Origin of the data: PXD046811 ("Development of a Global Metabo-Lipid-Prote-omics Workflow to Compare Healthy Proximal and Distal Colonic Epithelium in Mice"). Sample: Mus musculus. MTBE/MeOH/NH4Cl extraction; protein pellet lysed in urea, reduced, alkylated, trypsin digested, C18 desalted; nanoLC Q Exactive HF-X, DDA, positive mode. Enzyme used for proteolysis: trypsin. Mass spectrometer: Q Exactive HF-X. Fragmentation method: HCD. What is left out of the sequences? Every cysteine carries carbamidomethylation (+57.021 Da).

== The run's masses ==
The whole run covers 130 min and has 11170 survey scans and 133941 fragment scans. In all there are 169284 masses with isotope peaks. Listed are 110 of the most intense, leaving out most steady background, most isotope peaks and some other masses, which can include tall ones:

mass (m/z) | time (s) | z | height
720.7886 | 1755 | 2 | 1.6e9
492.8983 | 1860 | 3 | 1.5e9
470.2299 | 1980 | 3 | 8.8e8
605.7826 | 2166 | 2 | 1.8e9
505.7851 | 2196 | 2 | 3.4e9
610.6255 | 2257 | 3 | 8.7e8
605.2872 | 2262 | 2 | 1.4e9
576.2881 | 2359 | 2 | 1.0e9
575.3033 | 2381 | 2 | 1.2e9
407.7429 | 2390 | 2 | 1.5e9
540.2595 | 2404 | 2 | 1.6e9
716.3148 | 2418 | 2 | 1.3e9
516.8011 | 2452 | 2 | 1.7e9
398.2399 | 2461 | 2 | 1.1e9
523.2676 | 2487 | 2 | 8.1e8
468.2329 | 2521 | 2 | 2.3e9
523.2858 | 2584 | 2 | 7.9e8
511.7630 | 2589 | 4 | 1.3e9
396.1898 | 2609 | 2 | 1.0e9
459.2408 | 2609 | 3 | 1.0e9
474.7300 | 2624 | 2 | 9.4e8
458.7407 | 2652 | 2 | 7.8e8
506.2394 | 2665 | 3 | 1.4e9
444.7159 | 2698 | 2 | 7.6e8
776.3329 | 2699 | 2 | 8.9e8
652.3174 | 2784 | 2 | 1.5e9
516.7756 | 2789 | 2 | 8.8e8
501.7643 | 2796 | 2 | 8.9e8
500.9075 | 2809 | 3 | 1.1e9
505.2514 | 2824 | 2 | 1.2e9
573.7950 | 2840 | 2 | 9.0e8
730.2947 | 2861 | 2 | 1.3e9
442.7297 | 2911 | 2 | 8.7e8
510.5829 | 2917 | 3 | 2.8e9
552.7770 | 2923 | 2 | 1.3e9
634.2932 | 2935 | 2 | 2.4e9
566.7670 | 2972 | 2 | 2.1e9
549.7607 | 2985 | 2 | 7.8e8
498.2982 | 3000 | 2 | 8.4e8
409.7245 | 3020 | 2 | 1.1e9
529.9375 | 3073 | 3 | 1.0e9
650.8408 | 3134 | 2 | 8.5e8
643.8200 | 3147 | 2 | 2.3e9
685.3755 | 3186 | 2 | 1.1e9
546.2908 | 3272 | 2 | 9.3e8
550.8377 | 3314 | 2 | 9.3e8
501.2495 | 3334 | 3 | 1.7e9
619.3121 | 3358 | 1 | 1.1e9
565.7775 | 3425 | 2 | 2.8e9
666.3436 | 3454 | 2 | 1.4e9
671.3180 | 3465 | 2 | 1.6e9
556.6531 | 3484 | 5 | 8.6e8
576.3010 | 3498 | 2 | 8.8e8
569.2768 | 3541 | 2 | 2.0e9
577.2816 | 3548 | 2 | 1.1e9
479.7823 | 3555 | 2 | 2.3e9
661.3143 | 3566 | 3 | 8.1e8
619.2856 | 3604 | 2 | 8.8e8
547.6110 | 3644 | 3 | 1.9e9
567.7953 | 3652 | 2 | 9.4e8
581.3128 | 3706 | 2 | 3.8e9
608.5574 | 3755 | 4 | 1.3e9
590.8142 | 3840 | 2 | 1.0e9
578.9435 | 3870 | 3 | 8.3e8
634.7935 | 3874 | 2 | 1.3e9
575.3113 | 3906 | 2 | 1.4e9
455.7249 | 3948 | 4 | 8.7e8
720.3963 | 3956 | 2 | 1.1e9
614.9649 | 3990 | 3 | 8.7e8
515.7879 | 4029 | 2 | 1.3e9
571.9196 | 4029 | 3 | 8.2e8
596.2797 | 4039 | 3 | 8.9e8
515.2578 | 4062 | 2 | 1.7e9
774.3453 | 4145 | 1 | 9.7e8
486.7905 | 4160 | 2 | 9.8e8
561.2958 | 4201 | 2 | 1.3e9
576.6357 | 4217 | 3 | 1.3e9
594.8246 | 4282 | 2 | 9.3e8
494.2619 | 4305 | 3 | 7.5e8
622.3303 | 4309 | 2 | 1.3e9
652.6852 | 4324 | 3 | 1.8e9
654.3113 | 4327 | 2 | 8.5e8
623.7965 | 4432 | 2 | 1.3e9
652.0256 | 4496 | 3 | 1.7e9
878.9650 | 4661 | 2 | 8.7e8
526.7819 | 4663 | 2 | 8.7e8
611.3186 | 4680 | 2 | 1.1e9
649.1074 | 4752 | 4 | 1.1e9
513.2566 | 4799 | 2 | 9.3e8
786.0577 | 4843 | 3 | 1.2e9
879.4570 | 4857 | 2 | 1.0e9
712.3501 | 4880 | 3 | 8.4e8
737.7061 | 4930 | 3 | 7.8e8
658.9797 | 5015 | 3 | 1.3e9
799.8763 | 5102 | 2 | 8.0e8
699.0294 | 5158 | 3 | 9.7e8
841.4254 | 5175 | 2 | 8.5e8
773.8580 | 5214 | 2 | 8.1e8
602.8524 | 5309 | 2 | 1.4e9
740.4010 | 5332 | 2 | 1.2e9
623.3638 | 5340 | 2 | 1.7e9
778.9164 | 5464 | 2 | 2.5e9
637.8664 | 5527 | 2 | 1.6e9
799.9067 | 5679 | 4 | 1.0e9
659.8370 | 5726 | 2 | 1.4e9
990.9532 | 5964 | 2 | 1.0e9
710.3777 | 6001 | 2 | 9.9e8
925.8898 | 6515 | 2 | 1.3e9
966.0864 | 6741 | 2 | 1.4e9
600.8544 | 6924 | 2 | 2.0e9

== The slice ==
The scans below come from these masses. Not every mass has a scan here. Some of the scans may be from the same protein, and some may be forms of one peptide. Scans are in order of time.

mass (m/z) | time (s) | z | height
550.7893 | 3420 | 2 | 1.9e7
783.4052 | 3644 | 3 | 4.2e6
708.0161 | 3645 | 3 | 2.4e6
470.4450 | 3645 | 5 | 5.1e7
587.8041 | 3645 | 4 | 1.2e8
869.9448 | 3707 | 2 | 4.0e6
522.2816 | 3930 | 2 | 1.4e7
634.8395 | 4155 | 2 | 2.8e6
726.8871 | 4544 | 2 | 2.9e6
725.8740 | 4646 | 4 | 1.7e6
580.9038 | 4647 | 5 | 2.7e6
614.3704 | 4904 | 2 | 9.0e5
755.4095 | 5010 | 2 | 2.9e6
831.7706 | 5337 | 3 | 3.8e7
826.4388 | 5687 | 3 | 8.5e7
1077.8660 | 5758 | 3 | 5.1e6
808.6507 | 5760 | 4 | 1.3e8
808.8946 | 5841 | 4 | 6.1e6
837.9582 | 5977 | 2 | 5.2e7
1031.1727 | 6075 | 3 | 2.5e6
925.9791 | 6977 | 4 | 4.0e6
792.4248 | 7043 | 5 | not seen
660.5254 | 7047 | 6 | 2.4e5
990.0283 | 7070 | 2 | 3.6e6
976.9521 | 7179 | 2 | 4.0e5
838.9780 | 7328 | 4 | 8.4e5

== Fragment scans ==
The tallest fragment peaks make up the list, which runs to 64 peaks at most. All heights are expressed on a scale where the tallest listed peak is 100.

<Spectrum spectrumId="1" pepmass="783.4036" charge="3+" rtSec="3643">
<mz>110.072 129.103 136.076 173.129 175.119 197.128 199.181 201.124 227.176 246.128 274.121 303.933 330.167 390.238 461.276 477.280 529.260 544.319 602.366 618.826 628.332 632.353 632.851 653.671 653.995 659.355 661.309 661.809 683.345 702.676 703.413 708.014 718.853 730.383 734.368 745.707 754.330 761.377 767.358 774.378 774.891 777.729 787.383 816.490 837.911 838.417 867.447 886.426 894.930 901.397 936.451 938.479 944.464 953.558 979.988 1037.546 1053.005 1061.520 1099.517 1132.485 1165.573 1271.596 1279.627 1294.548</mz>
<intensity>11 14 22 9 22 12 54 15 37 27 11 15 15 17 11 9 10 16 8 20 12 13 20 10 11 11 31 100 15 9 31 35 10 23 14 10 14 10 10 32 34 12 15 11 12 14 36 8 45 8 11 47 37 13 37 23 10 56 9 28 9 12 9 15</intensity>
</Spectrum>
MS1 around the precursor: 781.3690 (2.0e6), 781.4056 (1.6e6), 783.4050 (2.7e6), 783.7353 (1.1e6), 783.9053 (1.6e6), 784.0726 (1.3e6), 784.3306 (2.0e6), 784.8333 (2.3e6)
Peak annotations: 175.119: y1 | 602.366: y6 | 703.413: y7 | 816.490: y8 | 953.558: y9 | 477.280: y9 2+ | 718.853: y13 2+ | 787.383: y14 2+ | 837.911: y15 2+ | 894.930: y16 2+ | 944.464: y17 2+ | 979.988: y18 2+ | 1061.520: y19 2+ | 708.014: y19 3+ | 745.707: y20 3+ | 227.176: b2 | 390.238: b3 | 461.276: b4 | 886.426: y16-NH3 2+ | 1053.005: y19-NH3 2+ | 199.181: a2 | 777.729: precursor-NH3 3+ | 110.072: imm(H) | 136.076: imm(Y) | 838.417: y15 2+ isotope
Proposed peptide: LLYAVNTHCHADHITGTGVLR
Chance of being right: 99%
Source protein: Persulfide dioxygenase ETHE1, mitochondrial (Ethe1, Q9DCM0)

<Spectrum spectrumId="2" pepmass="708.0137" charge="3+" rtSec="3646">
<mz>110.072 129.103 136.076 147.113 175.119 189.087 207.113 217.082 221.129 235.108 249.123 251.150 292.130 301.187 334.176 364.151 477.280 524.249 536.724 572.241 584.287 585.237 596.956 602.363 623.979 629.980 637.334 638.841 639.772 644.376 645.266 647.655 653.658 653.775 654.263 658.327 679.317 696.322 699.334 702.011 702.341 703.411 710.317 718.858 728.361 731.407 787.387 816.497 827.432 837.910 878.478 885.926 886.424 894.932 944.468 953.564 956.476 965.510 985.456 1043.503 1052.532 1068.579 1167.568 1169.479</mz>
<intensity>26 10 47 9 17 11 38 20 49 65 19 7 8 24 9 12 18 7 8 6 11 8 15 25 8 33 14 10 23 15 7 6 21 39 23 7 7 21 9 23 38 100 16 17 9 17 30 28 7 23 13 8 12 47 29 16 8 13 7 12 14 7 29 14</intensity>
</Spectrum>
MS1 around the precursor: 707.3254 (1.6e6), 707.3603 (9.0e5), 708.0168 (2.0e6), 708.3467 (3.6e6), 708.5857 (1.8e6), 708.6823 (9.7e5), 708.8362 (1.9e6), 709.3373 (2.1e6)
Against scan 1, the neutral mass is about 226.17 Da lighter. The two peak together, so the shorter may have broken off the longer in the ion source. Shared peaks include that scan's y7, y8, y9 2+, y13 2+, y14 2+, y15 2+, y16 2+ and y17 2+. Moved by the same mass: scan 1's b4 to 235.108 (b2 here).
Peak annotations: 175.119: y1 | 602.363: y6 | 703.411: y7 | 816.497: y8 | 477.280: y9 2+ | 1068.579: y10 | 638.841: y12 2+ | 718.858: y13 2+ | 787.387: y14 2+ | 837.910: y15 2+ | 894.932: y16 2+ | 596.956: y16 3+ | 944.468: y17 2+ | 629.980: y17 3+ | 653.658: y18 3+ | 235.108: b2 | 334.176: b3 | 1169.479: b10 | 653.775: b11 2+ | 710.317: b12 2+ | 885.926: y16-H2O 2+ | 886.424: y16-NH3 2+ | 645.266: b11-NH3 2+ | 207.113: a2 | 702.011: precursor-H2O 3+ | 702.341: precursor-NH3 3+ | 251.150: int HI | 110.072: imm(H) | 136.076: imm(Y)
Proposed peptide: YAVNTHCHADHITGTGVLR
Chance of being right: 99%
Source protein: Persulfide dioxygenase ETHE1, mitochondrial (Ethe1, Q9DCM0)

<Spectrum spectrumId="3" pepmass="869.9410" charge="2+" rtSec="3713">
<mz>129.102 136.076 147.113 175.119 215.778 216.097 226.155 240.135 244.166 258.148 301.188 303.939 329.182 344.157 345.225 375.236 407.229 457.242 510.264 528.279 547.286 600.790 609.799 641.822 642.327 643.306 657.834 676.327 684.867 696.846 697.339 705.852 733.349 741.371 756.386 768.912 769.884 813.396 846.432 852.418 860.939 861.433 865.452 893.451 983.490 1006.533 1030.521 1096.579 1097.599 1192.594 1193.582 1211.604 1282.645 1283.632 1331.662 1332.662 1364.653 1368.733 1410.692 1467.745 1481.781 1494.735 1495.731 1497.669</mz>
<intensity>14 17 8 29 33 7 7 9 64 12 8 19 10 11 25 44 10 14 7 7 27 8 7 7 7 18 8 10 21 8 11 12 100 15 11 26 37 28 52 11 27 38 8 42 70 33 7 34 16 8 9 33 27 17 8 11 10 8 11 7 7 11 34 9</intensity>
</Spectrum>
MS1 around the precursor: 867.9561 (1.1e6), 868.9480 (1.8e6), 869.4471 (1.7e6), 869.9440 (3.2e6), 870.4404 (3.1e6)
Peak annotations: 175.119: y1 | 375.236: y3 | 547.286: y5 | 676.327: y6 | 733.349: y7 | 846.432: y8 | 983.490: y9 | 1096.579: y10 | 1211.604: y11 | 1282.645: y12 | 641.822: y12 2+ | 1410.692: y13 | 705.852: y13 2+ | 741.371: y14 2+ | 769.884: y15 2+ | 813.396: y16 2+ | 258.148: b3 | 329.182: b4 | 457.242: b5 | 528.279: b6 | 643.306: b7 | 756.386: b8 | 893.451: b9 | 1006.533: b10 | 1192.594: b12 | 1364.653: b14 | 1193.582: y11-H2O | 696.846: y13-H2O 2+ | 697.339: y13-NH3 2+ | 240.135: b3-H2O | 510.264: b6-H2O | 301.188: a4 | 865.452: a9 | 860.939: precursor-H2O 2+ | 861.433: precursor-NH3 2+ | 216.097: int SGA | 344.157: int SGAQ | 642.327: y12 2+ isotope
Proposed peptide: LSGAQADLHIGEGDSIR
Chance of being right: 99%
Source protein: Persulfide dioxygenase ETHE1, mitochondrial (Ethe1, Q9DCM0)

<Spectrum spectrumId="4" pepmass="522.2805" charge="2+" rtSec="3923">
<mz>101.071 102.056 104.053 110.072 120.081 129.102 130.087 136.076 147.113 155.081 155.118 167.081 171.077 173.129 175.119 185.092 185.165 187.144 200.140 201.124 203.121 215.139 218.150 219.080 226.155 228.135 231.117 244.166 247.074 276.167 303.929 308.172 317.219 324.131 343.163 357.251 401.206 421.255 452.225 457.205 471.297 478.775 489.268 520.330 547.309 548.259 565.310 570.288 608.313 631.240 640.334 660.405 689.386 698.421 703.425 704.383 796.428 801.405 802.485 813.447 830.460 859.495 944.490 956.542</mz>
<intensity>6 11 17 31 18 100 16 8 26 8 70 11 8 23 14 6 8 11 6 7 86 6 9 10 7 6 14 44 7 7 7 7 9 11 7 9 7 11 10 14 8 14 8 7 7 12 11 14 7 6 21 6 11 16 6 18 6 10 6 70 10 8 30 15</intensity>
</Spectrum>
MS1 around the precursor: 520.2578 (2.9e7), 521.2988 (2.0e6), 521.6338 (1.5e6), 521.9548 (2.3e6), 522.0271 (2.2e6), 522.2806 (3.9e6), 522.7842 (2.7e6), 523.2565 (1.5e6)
Peak annotations: 147.113: y1 | 244.166: y2 | 357.251: y3 | 471.297: y4 | 698.421: y6 | 813.447: y7 | 944.490: y8 | 231.117: b2 | 129.102: y1-H2O | 130.087: y1-NH3 | 226.155: y2-H2O | 796.428: y7-NH3 | 203.121: a2 | 343.163: int DNL | 457.205: int DNLN | 104.053: imm(M)
Proposed peptide: VMDNLNLPK
Chance of being right: 99%
Source protein: Persulfide dioxygenase ETHE1, mitochondrial (Ethe1, Q9DCM0)

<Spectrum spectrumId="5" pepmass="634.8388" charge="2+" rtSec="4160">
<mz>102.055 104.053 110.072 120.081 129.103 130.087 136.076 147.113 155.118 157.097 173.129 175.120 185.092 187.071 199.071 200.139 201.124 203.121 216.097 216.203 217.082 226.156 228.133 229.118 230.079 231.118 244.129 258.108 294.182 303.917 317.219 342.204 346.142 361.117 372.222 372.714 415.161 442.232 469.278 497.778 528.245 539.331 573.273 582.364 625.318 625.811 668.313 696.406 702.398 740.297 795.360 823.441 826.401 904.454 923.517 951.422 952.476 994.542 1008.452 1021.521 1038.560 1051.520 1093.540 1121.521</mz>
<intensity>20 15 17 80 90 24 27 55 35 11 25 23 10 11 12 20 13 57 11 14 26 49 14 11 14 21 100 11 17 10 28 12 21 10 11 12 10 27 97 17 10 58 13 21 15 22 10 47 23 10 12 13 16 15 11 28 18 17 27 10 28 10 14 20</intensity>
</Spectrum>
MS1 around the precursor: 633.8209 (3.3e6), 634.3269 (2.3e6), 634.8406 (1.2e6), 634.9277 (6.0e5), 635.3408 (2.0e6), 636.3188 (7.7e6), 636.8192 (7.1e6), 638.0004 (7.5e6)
Relative to scan 4, the neutral mass is about 225.12 Da heavier. Recurring here: scan 4's b2. Moved by the same mass: scan 4's y1 to 372.222 (y3 here), y2 to 469.278 (y4 here), y3 to 582.364 (y5 here), y4 to 696.406 (y6 here), y6 to 923.517 (y8 here).
Peak annotations: 244.129: y2 | 372.222: y3 | 469.278: y4 | 582.364: y5 | 696.406: y6 | 923.517: y8 | 1038.560: y9 | 231.118: b2 | 346.142: b3 | 573.273: b5 | 1021.521: y9-NH3 | 203.121: a2 | 361.117: int MDN | 104.053: imm(M)
Proposed peptide: VMDNLNLPKPQ
Chance of being right: 99%
Source protein: Persulfide dioxygenase ETHE1, mitochondrial (Ethe1, Q9DCM0)

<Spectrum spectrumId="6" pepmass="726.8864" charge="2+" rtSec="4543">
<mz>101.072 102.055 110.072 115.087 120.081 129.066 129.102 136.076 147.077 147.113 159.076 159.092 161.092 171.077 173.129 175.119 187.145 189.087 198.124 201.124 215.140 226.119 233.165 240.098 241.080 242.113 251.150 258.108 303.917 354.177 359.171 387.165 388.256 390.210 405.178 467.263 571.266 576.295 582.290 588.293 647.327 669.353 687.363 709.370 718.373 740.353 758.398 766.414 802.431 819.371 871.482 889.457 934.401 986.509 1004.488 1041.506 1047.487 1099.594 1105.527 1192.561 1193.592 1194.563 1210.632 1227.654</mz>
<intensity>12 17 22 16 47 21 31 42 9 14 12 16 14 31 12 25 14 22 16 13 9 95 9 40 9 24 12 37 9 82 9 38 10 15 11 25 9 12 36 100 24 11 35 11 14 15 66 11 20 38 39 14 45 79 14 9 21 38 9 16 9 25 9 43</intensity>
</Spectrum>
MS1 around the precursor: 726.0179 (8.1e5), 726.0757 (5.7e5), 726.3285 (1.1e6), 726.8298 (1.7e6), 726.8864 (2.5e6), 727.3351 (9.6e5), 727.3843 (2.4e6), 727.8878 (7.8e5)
Peak annotations: 175.119: y1 | 588.293: y5 | 687.363: y6 | 758.398: y7 | 871.482: y8 | 986.509: y9 | 1099.594: y10 | 1227.654: y11 | 226.119: b2 | 354.177: b3 | 467.263: b4 | 582.290: b5 | 766.414: b7 | 571.266: y5-NH3 | 1210.632: y11-NH3 | 669.353: y12-H2O 2+ | 198.124: a2 | 718.373: precursor-NH3 2+ | 101.072: imm(Q)
Proposed peptide: PQQIDIAVPANMR
Chance of being right: 99%
Source protein: Persulfide dioxygenase ETHE1, mitochondrial (Ethe1, Q9DCM0)

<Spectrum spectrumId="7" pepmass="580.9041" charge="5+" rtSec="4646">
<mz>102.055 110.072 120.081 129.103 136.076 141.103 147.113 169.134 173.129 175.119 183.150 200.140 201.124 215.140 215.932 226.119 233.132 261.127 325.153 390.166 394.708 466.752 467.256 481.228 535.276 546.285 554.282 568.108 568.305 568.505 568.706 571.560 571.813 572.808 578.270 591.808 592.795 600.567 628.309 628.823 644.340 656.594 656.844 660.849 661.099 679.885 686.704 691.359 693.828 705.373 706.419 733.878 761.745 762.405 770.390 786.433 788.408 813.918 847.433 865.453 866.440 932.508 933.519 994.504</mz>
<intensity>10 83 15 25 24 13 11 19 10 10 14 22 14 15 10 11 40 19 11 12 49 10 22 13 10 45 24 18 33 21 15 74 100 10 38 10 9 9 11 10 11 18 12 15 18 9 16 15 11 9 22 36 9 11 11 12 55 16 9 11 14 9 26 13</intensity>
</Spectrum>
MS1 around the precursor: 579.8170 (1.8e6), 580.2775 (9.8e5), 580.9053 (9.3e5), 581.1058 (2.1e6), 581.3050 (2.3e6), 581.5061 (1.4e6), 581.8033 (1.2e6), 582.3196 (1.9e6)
Peak annotations: 175.119: y1 | 578.270: y6 | 691.359: y7 | 788.408: y8 | 394.708: y8 2+ | 591.808: y12 2+ | 705.373: y15 2+ | 733.878: y16 2+ | 535.276: y17 3+ | 686.704: y21 3+ | 761.745: y23 3+ | 261.127: b2 | 390.166: b3 | 592.795: b10 2+ | 770.390: y8-H2O | 554.282: b5-CH4SO | 233.132: a2 | 568.108: precursor-CH4SO 5+ | 102.055: imm(E) | 110.072: imm(H) | 568.305: precursor-CH4SO 5+ isotope | 568.505: precursor-CH4SO 5+ 2nd isotope | 568.706: precursor-CH4SO 5+ 3rd isotope
Proposed peptide: M(+15.99)LEIDPQKVNIHGGAVSLGHPIGMSGAR
Chance of being right: 90%
Source protein: Acetyl-CoA acetyltransferase, mitochondrial (Acat1, Q8QZT1)

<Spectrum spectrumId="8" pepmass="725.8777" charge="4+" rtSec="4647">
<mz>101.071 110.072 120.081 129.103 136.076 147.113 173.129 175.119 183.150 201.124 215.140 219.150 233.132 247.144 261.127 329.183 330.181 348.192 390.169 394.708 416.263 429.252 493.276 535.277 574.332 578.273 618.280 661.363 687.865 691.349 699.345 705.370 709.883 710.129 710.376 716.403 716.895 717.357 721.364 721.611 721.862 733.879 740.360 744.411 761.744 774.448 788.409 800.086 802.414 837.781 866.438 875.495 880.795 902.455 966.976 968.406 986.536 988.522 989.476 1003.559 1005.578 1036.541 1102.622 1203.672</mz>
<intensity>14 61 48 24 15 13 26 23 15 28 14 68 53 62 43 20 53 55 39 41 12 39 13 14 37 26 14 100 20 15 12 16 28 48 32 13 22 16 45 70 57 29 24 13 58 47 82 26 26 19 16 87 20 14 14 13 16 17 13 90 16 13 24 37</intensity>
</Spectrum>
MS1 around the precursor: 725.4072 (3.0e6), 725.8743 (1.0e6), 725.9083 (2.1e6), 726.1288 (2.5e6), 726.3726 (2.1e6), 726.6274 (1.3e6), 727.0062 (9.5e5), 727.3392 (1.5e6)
Same neutral mass as scan 7, at another charge and at about the same time. The peaks in common include scan 7's y1, y6, y8, y8 2+, y15 2+, y16 2+, y17 3+ and y23 3+.
Peak annotations: 175.119: y1 | 578.273: y6 | 788.409: y8 | 394.708: y8 2+ | 705.370: y15 2+ | 733.879: y16 2+ | 802.414: y17 2+ | 535.277: y17 3+ | 761.744: y23 3+ | 800.086: y24 3+ | 880.795: y26 3+ | 261.127: b2 | 390.169: b3 | 618.280: b5 | 988.522: b19 2+ | 233.132: a2 | 709.883: precursor-CH4SO 4+ | 101.071: imm(Q) | 110.072: imm(H) | 710.129: precursor-CH4SO 4+ isotope | 710.376: precursor-CH4SO 4+ 2nd isotope
Proposed peptide: M(+15.99)LEIDPQKVNIHGGAVSLGHPIGMSGAR
Chance of being right: 90%
Source protein: Acetyl-CoA acetyltransferase, mitochondrial (Acat1, Q8QZT1)
Further peaks fit a co-eluting peptide: FVTVQTISGTGALR, charge 2, m/z 725.41; its peaks: 247.144: b2 | 348.192: b3 | 416.263: y4 | 574.332: y6 | 661.363: y7 | 774.448: y8 | 875.495: y9 | 1003.559: y10 | 1102.622: y11 | 1203.672: y12

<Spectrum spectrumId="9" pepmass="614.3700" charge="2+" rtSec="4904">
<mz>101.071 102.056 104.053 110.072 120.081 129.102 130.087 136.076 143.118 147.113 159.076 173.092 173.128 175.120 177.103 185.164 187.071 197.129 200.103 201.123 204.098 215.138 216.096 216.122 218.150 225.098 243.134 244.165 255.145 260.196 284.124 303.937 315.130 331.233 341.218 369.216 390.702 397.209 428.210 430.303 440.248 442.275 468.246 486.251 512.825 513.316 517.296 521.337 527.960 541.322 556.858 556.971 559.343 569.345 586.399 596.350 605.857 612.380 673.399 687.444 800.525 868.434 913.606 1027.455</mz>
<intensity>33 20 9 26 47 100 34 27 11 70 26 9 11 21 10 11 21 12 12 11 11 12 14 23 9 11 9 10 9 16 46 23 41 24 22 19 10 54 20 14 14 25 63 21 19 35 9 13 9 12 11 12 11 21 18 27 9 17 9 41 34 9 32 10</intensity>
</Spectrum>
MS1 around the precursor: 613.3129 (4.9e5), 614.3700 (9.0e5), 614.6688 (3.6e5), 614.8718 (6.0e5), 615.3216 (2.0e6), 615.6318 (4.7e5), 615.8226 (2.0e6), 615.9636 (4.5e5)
Peak annotations: 147.113: y1 | 260.196: y2 | 430.303: y4 | 559.343: y5 | 687.444: y6 | 800.525: y7 | 913.606: y8 | 521.337: y9 2+ | 556.858: y10 2+ | 187.071: b2 | 315.130: b3 | 428.210: b4 | 541.322: b10 2+ | 129.102: y1-H2O | 130.087: y1-NH3 | 512.825: y9-NH3 2+ | 159.076: a2 | 605.857: precursor-NH3 2+ | 101.071: imm(Q) | 102.056: imm(E)
Proposed peptide: DAQLIKELGLK
Chance of being right: 99%
Source protein: Persulfide dioxygenase ETHE1, mitochondrial (Ethe1, Q9DCM0)

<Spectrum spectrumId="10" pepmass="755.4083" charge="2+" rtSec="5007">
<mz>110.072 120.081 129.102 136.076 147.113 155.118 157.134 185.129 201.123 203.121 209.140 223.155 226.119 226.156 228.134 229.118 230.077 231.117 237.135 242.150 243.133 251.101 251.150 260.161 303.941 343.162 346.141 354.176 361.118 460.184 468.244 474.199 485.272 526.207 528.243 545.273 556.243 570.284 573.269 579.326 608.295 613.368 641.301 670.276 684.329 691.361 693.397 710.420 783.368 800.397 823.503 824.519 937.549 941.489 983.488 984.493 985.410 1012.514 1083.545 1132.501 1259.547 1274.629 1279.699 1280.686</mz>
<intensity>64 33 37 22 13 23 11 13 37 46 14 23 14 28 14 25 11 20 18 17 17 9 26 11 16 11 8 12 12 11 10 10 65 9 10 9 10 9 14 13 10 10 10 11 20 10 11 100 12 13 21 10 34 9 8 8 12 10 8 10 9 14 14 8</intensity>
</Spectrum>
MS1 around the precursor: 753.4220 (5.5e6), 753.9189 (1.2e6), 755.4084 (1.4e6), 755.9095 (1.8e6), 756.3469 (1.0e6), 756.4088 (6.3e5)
Compared with scan 5, this peptide measures about 241.14 Da heavier. Shared peaks include that scan's b2, b3 and b5. Shifted by that mass: that scan's y2 to 485.272 (y4 here), y3 to 613.368 (y5 here), y4 to 710.420 (y6 here), y5 to 823.503 (y7 here), y6 to 937.549 (y8 here).
Peak annotations: 260.161: y2 | 485.272: y4 | 613.368: y5 | 710.420: y6 | 823.503: y7 | 937.549: y8 | 1279.699: y11 | 231.117: b2 | 346.141: b3 | 460.184: b4 | 573.269: b5 | 800.397: b7 | 242.150: y2-H2O | 243.133: y2-NH3 | 468.244: y4-NH3 | 693.397: y6-NH3 | 556.243: b5-NH3 | 783.368: b7-NH3 | 203.121: a2 | 545.273: a5 | 343.162: int DNL | 354.176: int PQQ | 361.118: int MDN | 474.199: int MDNL | 579.326: int PKPQQ
Proposed peptide: VMDNLNLPKPQQI
Chance of being right: 99%
Source protein: Persulfide dioxygenase ETHE1, mitochondrial (Ethe1, Q9DCM0)

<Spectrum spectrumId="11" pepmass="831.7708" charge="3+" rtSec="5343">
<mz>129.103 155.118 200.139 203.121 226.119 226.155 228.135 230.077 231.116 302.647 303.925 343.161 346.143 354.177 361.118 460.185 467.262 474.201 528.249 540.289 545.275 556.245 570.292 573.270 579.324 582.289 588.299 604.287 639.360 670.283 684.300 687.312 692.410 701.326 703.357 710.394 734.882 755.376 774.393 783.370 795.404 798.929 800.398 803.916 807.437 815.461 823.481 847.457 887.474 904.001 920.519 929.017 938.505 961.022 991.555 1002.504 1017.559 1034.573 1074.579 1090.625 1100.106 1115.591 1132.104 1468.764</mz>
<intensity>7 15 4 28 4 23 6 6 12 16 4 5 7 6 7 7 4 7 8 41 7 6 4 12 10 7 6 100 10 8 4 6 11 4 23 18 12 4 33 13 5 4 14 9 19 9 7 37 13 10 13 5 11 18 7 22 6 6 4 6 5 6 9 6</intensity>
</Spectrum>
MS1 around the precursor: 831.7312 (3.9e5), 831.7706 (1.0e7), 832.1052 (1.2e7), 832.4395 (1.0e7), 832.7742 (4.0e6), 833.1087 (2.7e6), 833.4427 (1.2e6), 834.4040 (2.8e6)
Relative to scan 10, the neutral mass is about 983.49 Da heavier. The peaks in common include that scan's b2, b3, b4, b5 and b7. Moved by the same mass: that scan's y4 to 1468.764 (y13 here).
Peak annotations: 604.287: y5 | 302.647: y5 2+ | 703.357: y6 | 774.393: y7 | 887.474: y8 | 1002.504: y9 | 1115.591: y10 | 1468.764: y13 | 734.882: y13 2+ | 798.929: y14 2+ | 847.457: y15 2+ | 904.001: y16 2+ | 961.022: y17 2+ | 1017.559: y18 2+ | 1074.579: y19 2+ | 1132.104: y20 2+ | 231.116: b2 | 346.143: b3 | 460.185: b4 | 573.270: b5 | 687.312: b6 | 800.398: b7 | 803.916: b14 2+ | 540.289: y5-CH4SO | 639.360: y6-CH4SO | 710.394: y7-CH4SO | 823.481: y8-CH4SO | 938.505: y9-CH4SO | 815.461: y15-CH4SO 2+ | 929.017: y17-CH4SO 2+ | 556.245: b5-NH3 | 670.283: b6-NH3 | 783.370: b7-NH3 | 795.404: b14-NH3 2+ | 203.121: a2 | 545.275: a5 | 200.139: int NL-CO | 226.119: int PQ | 226.155: int PK | 228.135: int NL | 230.077: int DN | 343.161: int DNL | 354.177: int PQQ | 361.118: int MDN | 467.262: int PQQI | 474.201: int MDNL | 579.324: int PKPQQ | 582.289: int PQQID | 692.410: int PKPQQI
Proposed peptide: VMDNLNLPKPQQIDIAVPANM(+15.99)R
Chance of being right: 99%
Source protein: Persulfide dioxygenase ETHE1, mitochondrial (Ethe1, Q9DCM0)

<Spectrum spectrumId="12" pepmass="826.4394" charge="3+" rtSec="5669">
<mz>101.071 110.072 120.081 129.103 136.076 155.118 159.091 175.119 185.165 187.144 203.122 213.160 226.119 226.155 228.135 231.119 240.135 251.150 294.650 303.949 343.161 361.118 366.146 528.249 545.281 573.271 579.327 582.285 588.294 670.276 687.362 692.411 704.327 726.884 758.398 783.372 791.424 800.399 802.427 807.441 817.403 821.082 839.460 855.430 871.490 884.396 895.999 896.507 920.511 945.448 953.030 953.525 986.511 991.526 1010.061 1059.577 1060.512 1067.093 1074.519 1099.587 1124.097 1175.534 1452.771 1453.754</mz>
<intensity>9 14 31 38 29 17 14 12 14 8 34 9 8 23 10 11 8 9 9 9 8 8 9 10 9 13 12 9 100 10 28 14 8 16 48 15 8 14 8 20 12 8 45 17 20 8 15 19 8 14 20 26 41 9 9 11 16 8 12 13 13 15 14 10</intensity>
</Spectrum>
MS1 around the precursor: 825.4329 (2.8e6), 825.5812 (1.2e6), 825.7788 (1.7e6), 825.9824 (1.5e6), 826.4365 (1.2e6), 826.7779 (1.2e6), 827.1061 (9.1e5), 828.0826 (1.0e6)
Relative to scan 11, the neutral mass is about 15.99 Da lighter. The peaks in common include that scan's b2, b5 and b7. Shifted by that mass, divided by the ion's charge: scan 11's y5 to 588.294, y5 2+ to 294.650, y6 to 687.362, y7 to 758.398, y8 to 871.490.
Peak annotations: 175.119: y1 | 588.294: y5 | 294.650: y5 2+ | 687.362: y6 | 758.398: y7 | 871.490: y8 | 986.511: y9 | 1099.587: y10 | 1452.771: y13 | 726.884: y13 2+ | 839.460: y15 2+ | 895.999: y16 2+ | 953.030: y17 2+ | 1124.097: y20 2+ | 231.119: b2 | 573.271: b5 | 800.399: b7 | 783.372: b7-NH3 | 203.122: a2 | 226.119: int PQ | 226.155: int PK | 228.135: int NL | 343.161: int DNL | 361.118: int MDN | 579.327: int PKPQQ | 582.285: int PQQID | 692.411: int PKPQQI | 101.071: imm(Q) | 896.507: y16 2+ isotope | 953.525: y17 2+ isotope
Proposed peptide: VMDNLNLPKPQQIDIAVPANMR
Chance of being right: 99%
Source protein: Persulfide dioxygenase ETHE1, mitochondrial (Ethe1, Q9DCM0)

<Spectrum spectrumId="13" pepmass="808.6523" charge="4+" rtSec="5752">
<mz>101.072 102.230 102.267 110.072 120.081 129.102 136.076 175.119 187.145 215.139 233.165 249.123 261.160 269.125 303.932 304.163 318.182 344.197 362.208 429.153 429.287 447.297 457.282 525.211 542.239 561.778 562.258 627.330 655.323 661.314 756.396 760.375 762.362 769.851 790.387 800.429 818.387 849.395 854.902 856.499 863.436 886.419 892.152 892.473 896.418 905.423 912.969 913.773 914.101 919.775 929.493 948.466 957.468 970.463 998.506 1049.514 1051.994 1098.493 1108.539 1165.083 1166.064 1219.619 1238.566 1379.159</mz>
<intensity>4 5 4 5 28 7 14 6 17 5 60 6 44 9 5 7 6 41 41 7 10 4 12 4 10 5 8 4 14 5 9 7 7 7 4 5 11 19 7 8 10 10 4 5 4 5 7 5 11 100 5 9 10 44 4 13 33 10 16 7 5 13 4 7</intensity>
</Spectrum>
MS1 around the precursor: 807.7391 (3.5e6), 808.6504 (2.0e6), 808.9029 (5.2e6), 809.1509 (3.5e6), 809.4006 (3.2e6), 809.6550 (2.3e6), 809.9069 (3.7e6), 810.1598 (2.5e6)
Peak annotations: 175.119: y1 | 304.163: y2 | 661.314: y5 | 762.362: y6 | 849.395: y7 | 948.466: y8 | 1049.514: y9 | 1219.619: y11 | 760.375: y13 2+ | 886.419: y15 2+ | 970.463: y17 2+ | 1051.994: y18 2+ | 1108.539: y19 2+ | 1165.083: y20 2+ | 1379.159: y24 2+ | 919.775: y24 3+ | 957.468: y25 3+ | 261.160: b2 | 362.208: b3 | 344.197: b3-H2O | 457.282: b4-H2O | 233.165: a2 | 187.145: int TL-CO | 215.139: int TL | 249.123: int FT | 269.125: int PGN | 429.153: int PGNC | 542.239: int PGNCL | 655.323: int PGNCLI | 110.072: imm(H) | 120.081: imm(F) | 136.076: imm(Y)
Proposed peptide: IFTLPGNCLIYPAHDYHGLTVSTVEEER
Chance of being right: 99%
Source protein: Persulfide dioxygenase ETHE1, mitochondrial (Ethe1, Q9DCM0)

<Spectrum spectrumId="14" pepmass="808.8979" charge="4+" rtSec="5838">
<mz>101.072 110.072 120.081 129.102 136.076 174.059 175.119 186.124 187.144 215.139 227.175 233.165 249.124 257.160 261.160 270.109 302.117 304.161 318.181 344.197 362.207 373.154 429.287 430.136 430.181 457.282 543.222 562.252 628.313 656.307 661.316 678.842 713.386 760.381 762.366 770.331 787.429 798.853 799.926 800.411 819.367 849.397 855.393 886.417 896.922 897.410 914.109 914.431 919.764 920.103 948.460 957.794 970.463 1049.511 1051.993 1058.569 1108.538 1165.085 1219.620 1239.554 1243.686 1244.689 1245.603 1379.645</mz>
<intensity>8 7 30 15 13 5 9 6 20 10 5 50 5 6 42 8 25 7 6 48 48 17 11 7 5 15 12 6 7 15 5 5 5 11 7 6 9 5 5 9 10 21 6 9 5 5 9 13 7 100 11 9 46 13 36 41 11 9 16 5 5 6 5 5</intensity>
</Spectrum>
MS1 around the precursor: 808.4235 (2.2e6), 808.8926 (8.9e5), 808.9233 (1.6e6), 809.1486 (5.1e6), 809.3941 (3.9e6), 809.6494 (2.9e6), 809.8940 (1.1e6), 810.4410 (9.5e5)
Against scan 13, the neutral mass is about 0.98 Da heavier. Recurring here: that scan's y9, y11, y13 2+, y15 2+, y17 2+, y18 2+, y19 2+ and y20 2+. Moved by the same mass, divided by the ion's charge: scan 13's y24 2+ to 1379.645, y24 3+ to 920.103, y25 3+ to 957.794.
Peak annotations: 175.119: y1 | 304.161: y2 | 562.252: y4 | 661.316: y5 | 762.366: y6 | 849.397: y7 | 948.460: y8 | 1049.511: y9 | 1219.620: y11 | 678.842: y12 2+ | 760.381: y13 2+ | 886.417: y15 2+ | 970.463: y17 2+ | 1051.993: y18 2+ | 1108.538: y19 2+ | 1165.085: y20 2+ | 1379.645: y24 2+ | 920.103: y24 3+ | 957.794: y25 3+ | 261.160: b2 | 362.207: b3 | 344.197: b3-H2O | 457.282: b4-H2O | 233.165: a2 | 187.144: int TL-CO | 215.139: int TL | 227.175: int LI | 249.124: int FT | 270.109: int PGN(+0.98) | 543.222: int PGN(+0.98)CL | 656.307: int PGN(+0.98)CLI | 110.072: imm(H) | 120.081: imm(F) | 136.076: imm(Y)
Proposed peptide: IFTLPGN(+0.98)CLIYPAHDYHGLTVSTVEEER
Chance of being right: 80%
Alternative assignments: IFTLPGNCLIYPAHDYHGLTVSTVEEER via the M+1 peak (prob. 15%)
Either deamidation, or the instrument picked a heavier isotope.
Source protein: Persulfide dioxygenase ETHE1, mitochondrial (Ethe1, Q9DCM0)

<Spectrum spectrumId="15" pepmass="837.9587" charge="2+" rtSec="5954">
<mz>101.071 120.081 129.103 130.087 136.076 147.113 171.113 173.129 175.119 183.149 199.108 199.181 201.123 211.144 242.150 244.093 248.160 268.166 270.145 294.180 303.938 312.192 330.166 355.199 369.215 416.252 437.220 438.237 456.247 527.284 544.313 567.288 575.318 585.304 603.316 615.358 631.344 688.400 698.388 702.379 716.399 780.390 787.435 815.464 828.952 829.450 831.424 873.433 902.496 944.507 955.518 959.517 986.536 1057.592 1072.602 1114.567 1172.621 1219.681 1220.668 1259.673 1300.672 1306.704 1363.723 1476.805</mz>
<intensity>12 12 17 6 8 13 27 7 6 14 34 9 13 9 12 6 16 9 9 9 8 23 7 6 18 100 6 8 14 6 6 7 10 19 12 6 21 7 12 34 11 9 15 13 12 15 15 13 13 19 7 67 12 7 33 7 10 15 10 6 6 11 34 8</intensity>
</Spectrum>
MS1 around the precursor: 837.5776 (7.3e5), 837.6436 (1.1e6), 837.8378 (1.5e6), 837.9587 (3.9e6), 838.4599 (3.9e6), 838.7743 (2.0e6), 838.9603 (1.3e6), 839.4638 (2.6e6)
Peak annotations: 147.113: y1 | 248.160: y2 | 416.252: y4 | 544.313: y5 | 631.344: y6 | 702.379: y7 | 815.464: y8 | 902.496: y9 | 959.517: y10 | 1072.602: y11 | 1219.681: y12 | 1306.704: y13 | 1363.723: y14 | 1476.805: y15 | 787.435: y16 2+ | 199.108: b2 | 312.192: b3 | 369.215: b4 | 456.247: b5 | 603.316: b6 | 716.399: b7 | 1259.673: b13 | 129.103: y1-H2O | 130.087: y1-NH3 | 527.284: y5-NH3 | 294.180: b3-H2O | 438.237: b5-H2O | 585.304: b6-H2O | 698.388: b7-H2O | 955.518: b10-H2O | 171.113: a2 | 575.318: a6 | 688.400: a7 | 828.952: precursor-H2O 2+ | 829.450: precursor-NH3 2+ | 173.129: int SL-CO | 183.149: int PI-CO | 201.123: int SL | 211.144: int PI | 268.166: int PIG | 270.145: int PAT | 355.199: int PIGS | 101.071: imm(Q) | 120.081: imm(F)
Proposed peptide: TPIGSFLGSLASQPATK
Chance of being right: 99%
Source protein: Acetyl-CoA acetyltransferase, mitochondrial (Acat1, Q8QZT1)
Further peaks fit a co-eluting peptide: ASKEESLQIQVQDILEQNEALK, charge 3, m/z 838.44; its peaks: 831.424: y7 | 873.433: b8 | 944.507: y8 | 1057.592: y9 | 1172.621: y10 | 1300.672: y11

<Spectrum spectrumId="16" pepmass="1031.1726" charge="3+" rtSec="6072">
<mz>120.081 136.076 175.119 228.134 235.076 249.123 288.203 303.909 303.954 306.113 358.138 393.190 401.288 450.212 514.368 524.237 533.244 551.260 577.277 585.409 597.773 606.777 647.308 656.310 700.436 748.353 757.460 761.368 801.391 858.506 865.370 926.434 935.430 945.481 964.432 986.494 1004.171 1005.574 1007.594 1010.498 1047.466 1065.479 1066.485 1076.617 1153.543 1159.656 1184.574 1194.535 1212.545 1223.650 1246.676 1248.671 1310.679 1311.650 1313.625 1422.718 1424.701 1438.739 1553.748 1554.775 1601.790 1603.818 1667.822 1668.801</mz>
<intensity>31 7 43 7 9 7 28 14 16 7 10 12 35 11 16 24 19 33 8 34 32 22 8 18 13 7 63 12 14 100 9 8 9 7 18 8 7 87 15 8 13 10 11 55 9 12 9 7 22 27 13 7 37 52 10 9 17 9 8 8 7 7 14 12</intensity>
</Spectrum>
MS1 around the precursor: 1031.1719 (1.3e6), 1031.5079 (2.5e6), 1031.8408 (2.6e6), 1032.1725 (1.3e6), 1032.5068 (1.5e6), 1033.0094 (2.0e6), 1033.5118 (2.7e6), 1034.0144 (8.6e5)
Peak annotations: 175.119: y1 | 288.203: y2 | 401.288: y3 | 514.368: y4 | 585.409: y5 | 700.436: y6 | 757.460: y7 | 858.506: y8 | 1005.574: y9 | 1076.617: y10 | 1223.650: y11 | 1310.679: y12 | 1438.739: y13 | 1667.822: y15 | 450.212: b5 | 551.260: b6 | 865.370: b9 | 964.432: b10 | 1065.479: b11 | 533.244: b11 2+ | 1212.545: b12 | 606.777: b12 2+ | 656.310: b13 2+ | 1424.701: b14 | 1159.656: y11-CH4SO | 1246.676: y12-CH4SO | 1603.818: y15-CH4SO | 1047.466: b11-H2O | 524.237: b11-H2O 2+ | 1194.535: b12-H2O | 597.773: b12-H2O 2+ | 647.308: b13-H2O 2+ | 761.368: b15-NH3 2+ | 228.134: a3 | 235.076: int SM(+15.99) | 249.123: int TF | 306.113: int SM(+15.99)A | 358.138: int NDQ | 393.190: int PGHT | 120.081: imm(F) | 1066.485: b11 isotope
Proposed peptide: ASPGHTPGCVTFVLNDQSM(+15.99)AFTGDALLIR
Chance of being right: 99%
Source protein: Persulfide dioxygenase ETHE1, mitochondrial (Ethe1, Q9DCM0)

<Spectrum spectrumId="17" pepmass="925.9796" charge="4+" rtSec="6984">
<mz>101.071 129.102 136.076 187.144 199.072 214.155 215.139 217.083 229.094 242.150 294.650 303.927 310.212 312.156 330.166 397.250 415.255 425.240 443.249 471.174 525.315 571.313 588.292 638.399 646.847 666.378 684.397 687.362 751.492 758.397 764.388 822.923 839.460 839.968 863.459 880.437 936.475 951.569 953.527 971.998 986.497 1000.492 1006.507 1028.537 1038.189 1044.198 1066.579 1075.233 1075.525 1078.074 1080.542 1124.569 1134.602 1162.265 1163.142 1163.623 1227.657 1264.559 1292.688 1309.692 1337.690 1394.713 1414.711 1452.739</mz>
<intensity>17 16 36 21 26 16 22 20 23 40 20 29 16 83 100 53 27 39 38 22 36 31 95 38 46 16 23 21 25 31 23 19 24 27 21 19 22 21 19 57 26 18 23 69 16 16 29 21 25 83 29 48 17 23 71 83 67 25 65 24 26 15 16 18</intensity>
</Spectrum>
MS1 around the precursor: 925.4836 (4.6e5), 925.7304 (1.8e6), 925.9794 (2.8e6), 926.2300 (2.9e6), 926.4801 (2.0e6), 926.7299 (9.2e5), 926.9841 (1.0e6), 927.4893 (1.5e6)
Peak annotations: 588.292: y5 | 294.650: y5 2+ | 687.362: y6 | 758.397: y7 | 986.497: y9 | 1227.657: y11 | 839.460: y15 2+ | 953.527: y17 2+ | 1124.569: y29 3+ | 1162.265: y30 3+ | 215.139: b2 | 415.255: b4 | 1414.711: b24 2+ | 1337.690: y12-H2O | 310.212: b3-H2O | 397.250: b4-H2O | 1075.525: b9-H2O | 187.144: a2 | 101.071: imm(Q) | 839.968: y15 2+ isotope
Proposed peptide: LTLSCEEFIKVMDNLN(+0.98)LPKPQQIDIAVPANMR via the M+2 peak
Chance of being right: 60%
Alternative assignments: LTLSCEEFIKVMDN(+0.98)LNLPKPQQIDIAVPANMR via the M+2 peak (prob. 25%)
Source protein: Persulfide dioxygenase ETHE1, mitochondrial (Ethe1, Q9DCM0)

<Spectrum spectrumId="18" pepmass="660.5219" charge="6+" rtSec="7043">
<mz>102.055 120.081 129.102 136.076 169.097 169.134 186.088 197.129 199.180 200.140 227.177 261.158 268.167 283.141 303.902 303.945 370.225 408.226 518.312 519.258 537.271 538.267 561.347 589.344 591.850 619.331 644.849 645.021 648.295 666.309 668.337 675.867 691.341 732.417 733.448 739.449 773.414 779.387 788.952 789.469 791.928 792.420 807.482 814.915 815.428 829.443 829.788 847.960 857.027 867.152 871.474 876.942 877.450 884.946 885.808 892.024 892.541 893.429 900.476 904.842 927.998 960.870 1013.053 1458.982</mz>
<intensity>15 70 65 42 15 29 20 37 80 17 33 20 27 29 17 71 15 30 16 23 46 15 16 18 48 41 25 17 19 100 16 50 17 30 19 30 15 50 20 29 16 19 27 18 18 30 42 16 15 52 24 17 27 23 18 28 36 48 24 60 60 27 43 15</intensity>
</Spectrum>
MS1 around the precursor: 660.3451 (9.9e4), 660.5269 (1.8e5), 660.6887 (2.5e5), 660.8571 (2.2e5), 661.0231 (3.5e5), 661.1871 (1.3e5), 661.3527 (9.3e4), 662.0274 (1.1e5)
Peak annotations: 261.158: y2 | 408.226: y3 | 537.271: y4 | 666.309: y5 | 779.387: y6 | 893.429: y7 | 227.177: b2 | 675.867: b12 2+ | 732.417: b13 2+ | 788.952: b14 2+ | 927.998: b16 2+ | 1013.053: b18 2+ | 867.152: b24 3+ | 904.842: b25 3+ | 960.870: b27 3+ | 129.102: y1-H2O | 519.258: y4-H2O | 648.295: y5-H2O | 619.331: b6-H2O | 199.180: a2 | 169.097: int AP | 186.088: int AN | 268.167: int VAP | 283.141: int PAN | 518.312: int PHIGL | 102.055: imm(E) | 120.081: imm(F) | 136.076: imm(Y)
Proposed peptide: ILTGDHVNHLIHLIYDLGVAPHIGLPANANLEEFNK
Chance of being right: 90%
Source protein: CCA tRNA nucleotidyltransferase 1, mitochondrial (Trnt1, Q8K1J6)

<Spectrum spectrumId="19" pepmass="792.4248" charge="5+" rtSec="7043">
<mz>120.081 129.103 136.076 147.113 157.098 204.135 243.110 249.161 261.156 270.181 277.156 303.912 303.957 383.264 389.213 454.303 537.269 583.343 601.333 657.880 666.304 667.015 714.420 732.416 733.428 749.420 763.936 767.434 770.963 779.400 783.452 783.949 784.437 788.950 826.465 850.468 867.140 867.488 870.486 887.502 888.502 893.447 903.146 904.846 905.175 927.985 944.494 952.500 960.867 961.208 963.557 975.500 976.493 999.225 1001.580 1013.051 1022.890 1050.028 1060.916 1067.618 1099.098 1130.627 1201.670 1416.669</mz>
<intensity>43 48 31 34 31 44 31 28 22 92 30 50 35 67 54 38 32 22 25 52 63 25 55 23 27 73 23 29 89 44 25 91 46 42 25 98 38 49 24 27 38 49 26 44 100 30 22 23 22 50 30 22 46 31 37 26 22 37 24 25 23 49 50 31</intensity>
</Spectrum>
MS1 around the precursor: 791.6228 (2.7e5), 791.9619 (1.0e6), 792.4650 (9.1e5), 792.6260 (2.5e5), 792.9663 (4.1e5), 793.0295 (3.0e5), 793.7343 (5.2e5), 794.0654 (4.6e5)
The same neutral mass as scan 18, at another charge and at about the same time. Shared peaks include scan 18's b24 3+, b25 3+, b27 3+, y2, y4, y5, y6 and y7.
Peak annotations: 147.113: y1 | 261.156: y2 | 537.269: y4 | 666.304: y5 | 779.400: y6 | 893.447: y7 | 732.416: b13 2+ | 788.950: b14 2+ | 870.486: b15 2+ | 927.985: b16 2+ | 1013.051: b18 2+ | 867.140: b24 3+ | 904.846: b25 3+ | 960.867: b27 3+ | 129.103: y1-H2O | 270.181: int LGV | 120.081: imm(F) | 136.076: imm(Y) | 905.175: b25 3+ isotope | 961.208: b27 3+ isotope
Proposed peptide: ILTGDHVNHLIHLIYDLGVAPHIGLPANANLEEFNK
Chance of being right: 90%
Source protein: CCA tRNA nucleotidyltransferase 1, mitochondrial (Trnt1, Q8K1J6)

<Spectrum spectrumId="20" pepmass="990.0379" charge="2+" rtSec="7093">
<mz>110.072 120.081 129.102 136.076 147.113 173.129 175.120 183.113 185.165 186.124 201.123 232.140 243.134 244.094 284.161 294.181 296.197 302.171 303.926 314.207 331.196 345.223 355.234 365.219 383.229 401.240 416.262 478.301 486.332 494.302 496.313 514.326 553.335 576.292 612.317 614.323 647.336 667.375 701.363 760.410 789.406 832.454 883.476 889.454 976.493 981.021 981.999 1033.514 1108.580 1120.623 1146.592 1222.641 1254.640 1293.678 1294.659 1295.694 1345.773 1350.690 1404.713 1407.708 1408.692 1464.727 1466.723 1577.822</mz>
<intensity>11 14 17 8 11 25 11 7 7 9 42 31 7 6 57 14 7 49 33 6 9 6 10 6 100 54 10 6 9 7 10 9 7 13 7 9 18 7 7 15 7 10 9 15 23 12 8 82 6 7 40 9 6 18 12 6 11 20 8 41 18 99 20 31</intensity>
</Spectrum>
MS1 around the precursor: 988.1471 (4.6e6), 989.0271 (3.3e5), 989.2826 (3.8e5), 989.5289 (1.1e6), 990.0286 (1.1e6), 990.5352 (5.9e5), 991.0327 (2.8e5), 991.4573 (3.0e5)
Peak annotations: 147.113: y1 | 294.181: y2 | 494.302: y4 | 1120.623: y10 | 1345.773: y12 | 883.476: y16 2+ | 129.102: y1-H2O | 186.124: a2 | 981.021: precursor-H2O 2+ | 120.081: imm(F)
Proposed peptide: NVEGFSPKPMTLLASLFK
Chance of being right: 90%
Source protein: CCA tRNA nucleotidyltransferase 1, mitochondrial (Trnt1, Q8K1J6)
Further peaks fit a co-eluting peptide: SITVIGGGFLGSELACALGR, charge 2, m/z 989.53; its peaks: 175.120: y1 | 201.123: b2 | 232.140: y2 | 302.171: b3 | 345.223: y3 | 401.240: b4 | 416.262: y4 | 576.292: y5 | 760.410: y7 | 832.454: b9 | 889.454: y8 | 1146.592: y11 | 1407.708: y14 | 1464.727: y15

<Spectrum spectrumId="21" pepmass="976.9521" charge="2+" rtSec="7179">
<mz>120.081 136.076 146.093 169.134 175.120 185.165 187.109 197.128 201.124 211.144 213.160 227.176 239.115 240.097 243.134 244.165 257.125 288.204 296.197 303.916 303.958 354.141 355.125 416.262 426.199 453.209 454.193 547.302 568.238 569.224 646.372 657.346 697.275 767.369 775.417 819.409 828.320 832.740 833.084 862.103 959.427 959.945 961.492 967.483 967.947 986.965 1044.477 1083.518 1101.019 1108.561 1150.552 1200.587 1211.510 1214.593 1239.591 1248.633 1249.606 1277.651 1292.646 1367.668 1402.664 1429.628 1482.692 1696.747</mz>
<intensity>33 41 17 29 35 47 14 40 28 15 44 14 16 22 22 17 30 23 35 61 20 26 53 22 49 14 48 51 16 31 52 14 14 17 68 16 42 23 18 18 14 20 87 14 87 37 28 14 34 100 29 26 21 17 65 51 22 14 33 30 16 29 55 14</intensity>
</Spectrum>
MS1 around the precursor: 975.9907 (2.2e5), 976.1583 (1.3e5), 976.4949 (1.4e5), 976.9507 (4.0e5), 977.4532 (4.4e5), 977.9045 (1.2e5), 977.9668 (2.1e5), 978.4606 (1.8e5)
Peak annotations: 175.120: y1 | 288.204: y2 | 416.262: y3 | 547.302: y4 | 646.372: y5 | 775.417: y6 | 961.492: y7 | 1108.561: y8 | 1239.591: y9 | 1367.668: y10 | 1482.692: y11 | 257.125: b2 | 239.115: b2-H2O | 240.097: b2-NH3 | 354.141: b3-H2O | 355.125: b3-NH3 | 453.209: b4-H2O | 454.193: b4-NH3 | 568.238: b5-H2O | 569.224: b5-NH3 | 697.275: b6-NH3 | 828.320: b7-NH3 | 967.947: precursor-H2O 2+ | 120.081: imm(F)
Proposed peptide: QQDVDQMFWEVMQLR
Chance of being right: 99%
Source protein: RAB3A interacting protein (Rab3ip, A0A1W2P7K6)

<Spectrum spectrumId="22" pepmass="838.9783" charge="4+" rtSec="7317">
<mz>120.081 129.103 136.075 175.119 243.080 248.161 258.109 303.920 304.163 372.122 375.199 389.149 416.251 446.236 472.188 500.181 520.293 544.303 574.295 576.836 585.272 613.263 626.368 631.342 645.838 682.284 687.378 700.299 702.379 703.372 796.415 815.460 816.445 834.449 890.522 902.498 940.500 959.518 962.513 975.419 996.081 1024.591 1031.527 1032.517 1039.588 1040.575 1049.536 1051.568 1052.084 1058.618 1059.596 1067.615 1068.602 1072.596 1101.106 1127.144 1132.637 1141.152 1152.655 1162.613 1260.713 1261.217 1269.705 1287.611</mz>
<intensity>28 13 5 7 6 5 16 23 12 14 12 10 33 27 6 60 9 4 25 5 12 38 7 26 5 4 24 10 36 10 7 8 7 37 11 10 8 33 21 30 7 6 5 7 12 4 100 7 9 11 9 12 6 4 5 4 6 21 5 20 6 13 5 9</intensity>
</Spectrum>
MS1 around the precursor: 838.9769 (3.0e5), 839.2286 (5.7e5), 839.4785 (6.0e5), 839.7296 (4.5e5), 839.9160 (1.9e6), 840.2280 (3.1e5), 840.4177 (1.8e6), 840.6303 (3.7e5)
Relative to scan 15, this peptide measures about 1677.98 Da heavier. Shared peaks include that scan's y4, y5, y6, y7, y8, y9, y10 and y11.
Peak annotations: 248.161: y2 | 416.251: y4 | 544.303: y5 | 631.342: y6 | 702.379: y7 | 815.460: y8 | 902.498: y9 | 959.518: y10 | 1072.596: y11 | 1051.568: y21 2+ | 1101.106: y22 2+ | 940.500: b9 | 1039.588: b10 | 520.293: b10 2+ | 1152.655: b11 | 576.836: b11 2+ | 626.368: b12 2+ | 890.522: b17 2+ | 1067.615: b21 2+ | 1141.152: b22 2+ | 1269.705: b25 2+ | 129.103: y1-H2O | 1058.618: b21-H2O 2+ | 1132.637: b22-NH3 2+ | 1260.713: b25-H2O 2+ | 1261.217: b25-NH3 2+ | 120.081: imm(F)
Proposed peptide: ASKPTLNEVVIVSAIRTPIGSFLGSLASQPATK
Chance of being right: 90%
Source protein: Acetyl-CoA acetyltransferase, mitochondrial (Acat1, Q8QZT1)

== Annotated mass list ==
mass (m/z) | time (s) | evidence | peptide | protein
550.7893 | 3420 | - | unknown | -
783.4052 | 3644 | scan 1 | LLYAVNTHCHADHITGTGVLR | Ethe1
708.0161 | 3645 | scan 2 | YAVNTHCHADHITGTGVLR | Ethe1
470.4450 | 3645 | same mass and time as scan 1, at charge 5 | LLYAVNTHCHADHITGTGVLR | Ethe1
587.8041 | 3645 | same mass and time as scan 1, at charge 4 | LLYAVNTHCHADHITGTGVLR | Ethe1
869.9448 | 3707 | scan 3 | LSGAQADLHIGEGDSIR | Ethe1
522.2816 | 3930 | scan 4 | VMDNLNLPK | Ethe1
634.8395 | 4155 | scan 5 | VMDNLNLPKPQ | Ethe1
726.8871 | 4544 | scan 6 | PQQIDIAVPANMR | Ethe1
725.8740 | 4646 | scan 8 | M(+15.99)LEIDPQKVNIHGGAVSLGHPIGMSGAR | Acat1
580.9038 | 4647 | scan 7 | M(+15.99)LEIDPQKVNIHGGAVSLGHPIGMSGAR | Acat1
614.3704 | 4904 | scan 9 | DAQLIKELGLK | Ethe1
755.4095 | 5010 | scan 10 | VMDNLNLPKPQQI | Ethe1
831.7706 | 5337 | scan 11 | VMDNLNLPKPQQIDIAVPANM(+15.99)R | Ethe1
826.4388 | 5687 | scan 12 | VMDNLNLPKPQQIDIAVPANMR | Ethe1
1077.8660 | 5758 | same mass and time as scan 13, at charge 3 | IFTLPGNCLIYPAHDYHGLTVSTVEEER | Ethe1
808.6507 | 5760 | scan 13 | IFTLPGNCLIYPAHDYHGLTVSTVEEER | Ethe1
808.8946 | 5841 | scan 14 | IFTLPGN(+0.98)CLIYPAHDYHGLTVSTVEEER (uncertain) | Ethe1
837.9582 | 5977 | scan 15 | TPIGSFLGSLASQPATK | Acat1
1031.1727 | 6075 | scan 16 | ASPGHTPGCVTFVLNDQSM(+15.99)AFTGDALLIR | Ethe1
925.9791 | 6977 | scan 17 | LTLSCEEFIKVMDNLN(+0.98)LPKPQQIDIAVPANMR via the M+2 peak (uncertain) | Ethe1
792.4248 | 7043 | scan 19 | ILTGDHVNHLIHLIYDLGVAPHIGLPANANLEEFNK | Trnt1
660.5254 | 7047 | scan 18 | ILTGDHVNHLIHLIYDLGVAPHIGLPANANLEEFNK | Trnt1
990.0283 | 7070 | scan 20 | NVEGFSPKPMTLLASLFK | Trnt1
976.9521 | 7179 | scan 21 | QQDVDQMFWEVMQLR | Rab3ip
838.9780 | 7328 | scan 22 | ASKPTLNEVVIVSAIRTPIGSFLGSLASQPATK | Acat1

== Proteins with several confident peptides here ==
- Scans 1, 2, 3, 4, 5, 6, 9, 10, 11, 12, 13, 14, 16 and 17: 12 peptides of Persulfide dioxygenase ETHE1, mitochondrial (Ethe1, Q9DCM0). These scans cover residues 61-92, 105-121, 131-159, 182-209 and 215-246 of its 254 residues.
- Scans 7, 8, 15 and 22: 3 peptides of Acetyl-CoA acetyltransferase, mitochondrial (Acat1, Q8QZT1). These scans cover residues 31-63 and 363-390 of its 424 residues.
- Scans 18, 19 and 20: 2 peptides of CCA tRNA nucleotidyltransferase 1, mitochondrial (Trnt1, Q8K1J6). These scans cover residues 245-280 and 284-301 of its 434 residues.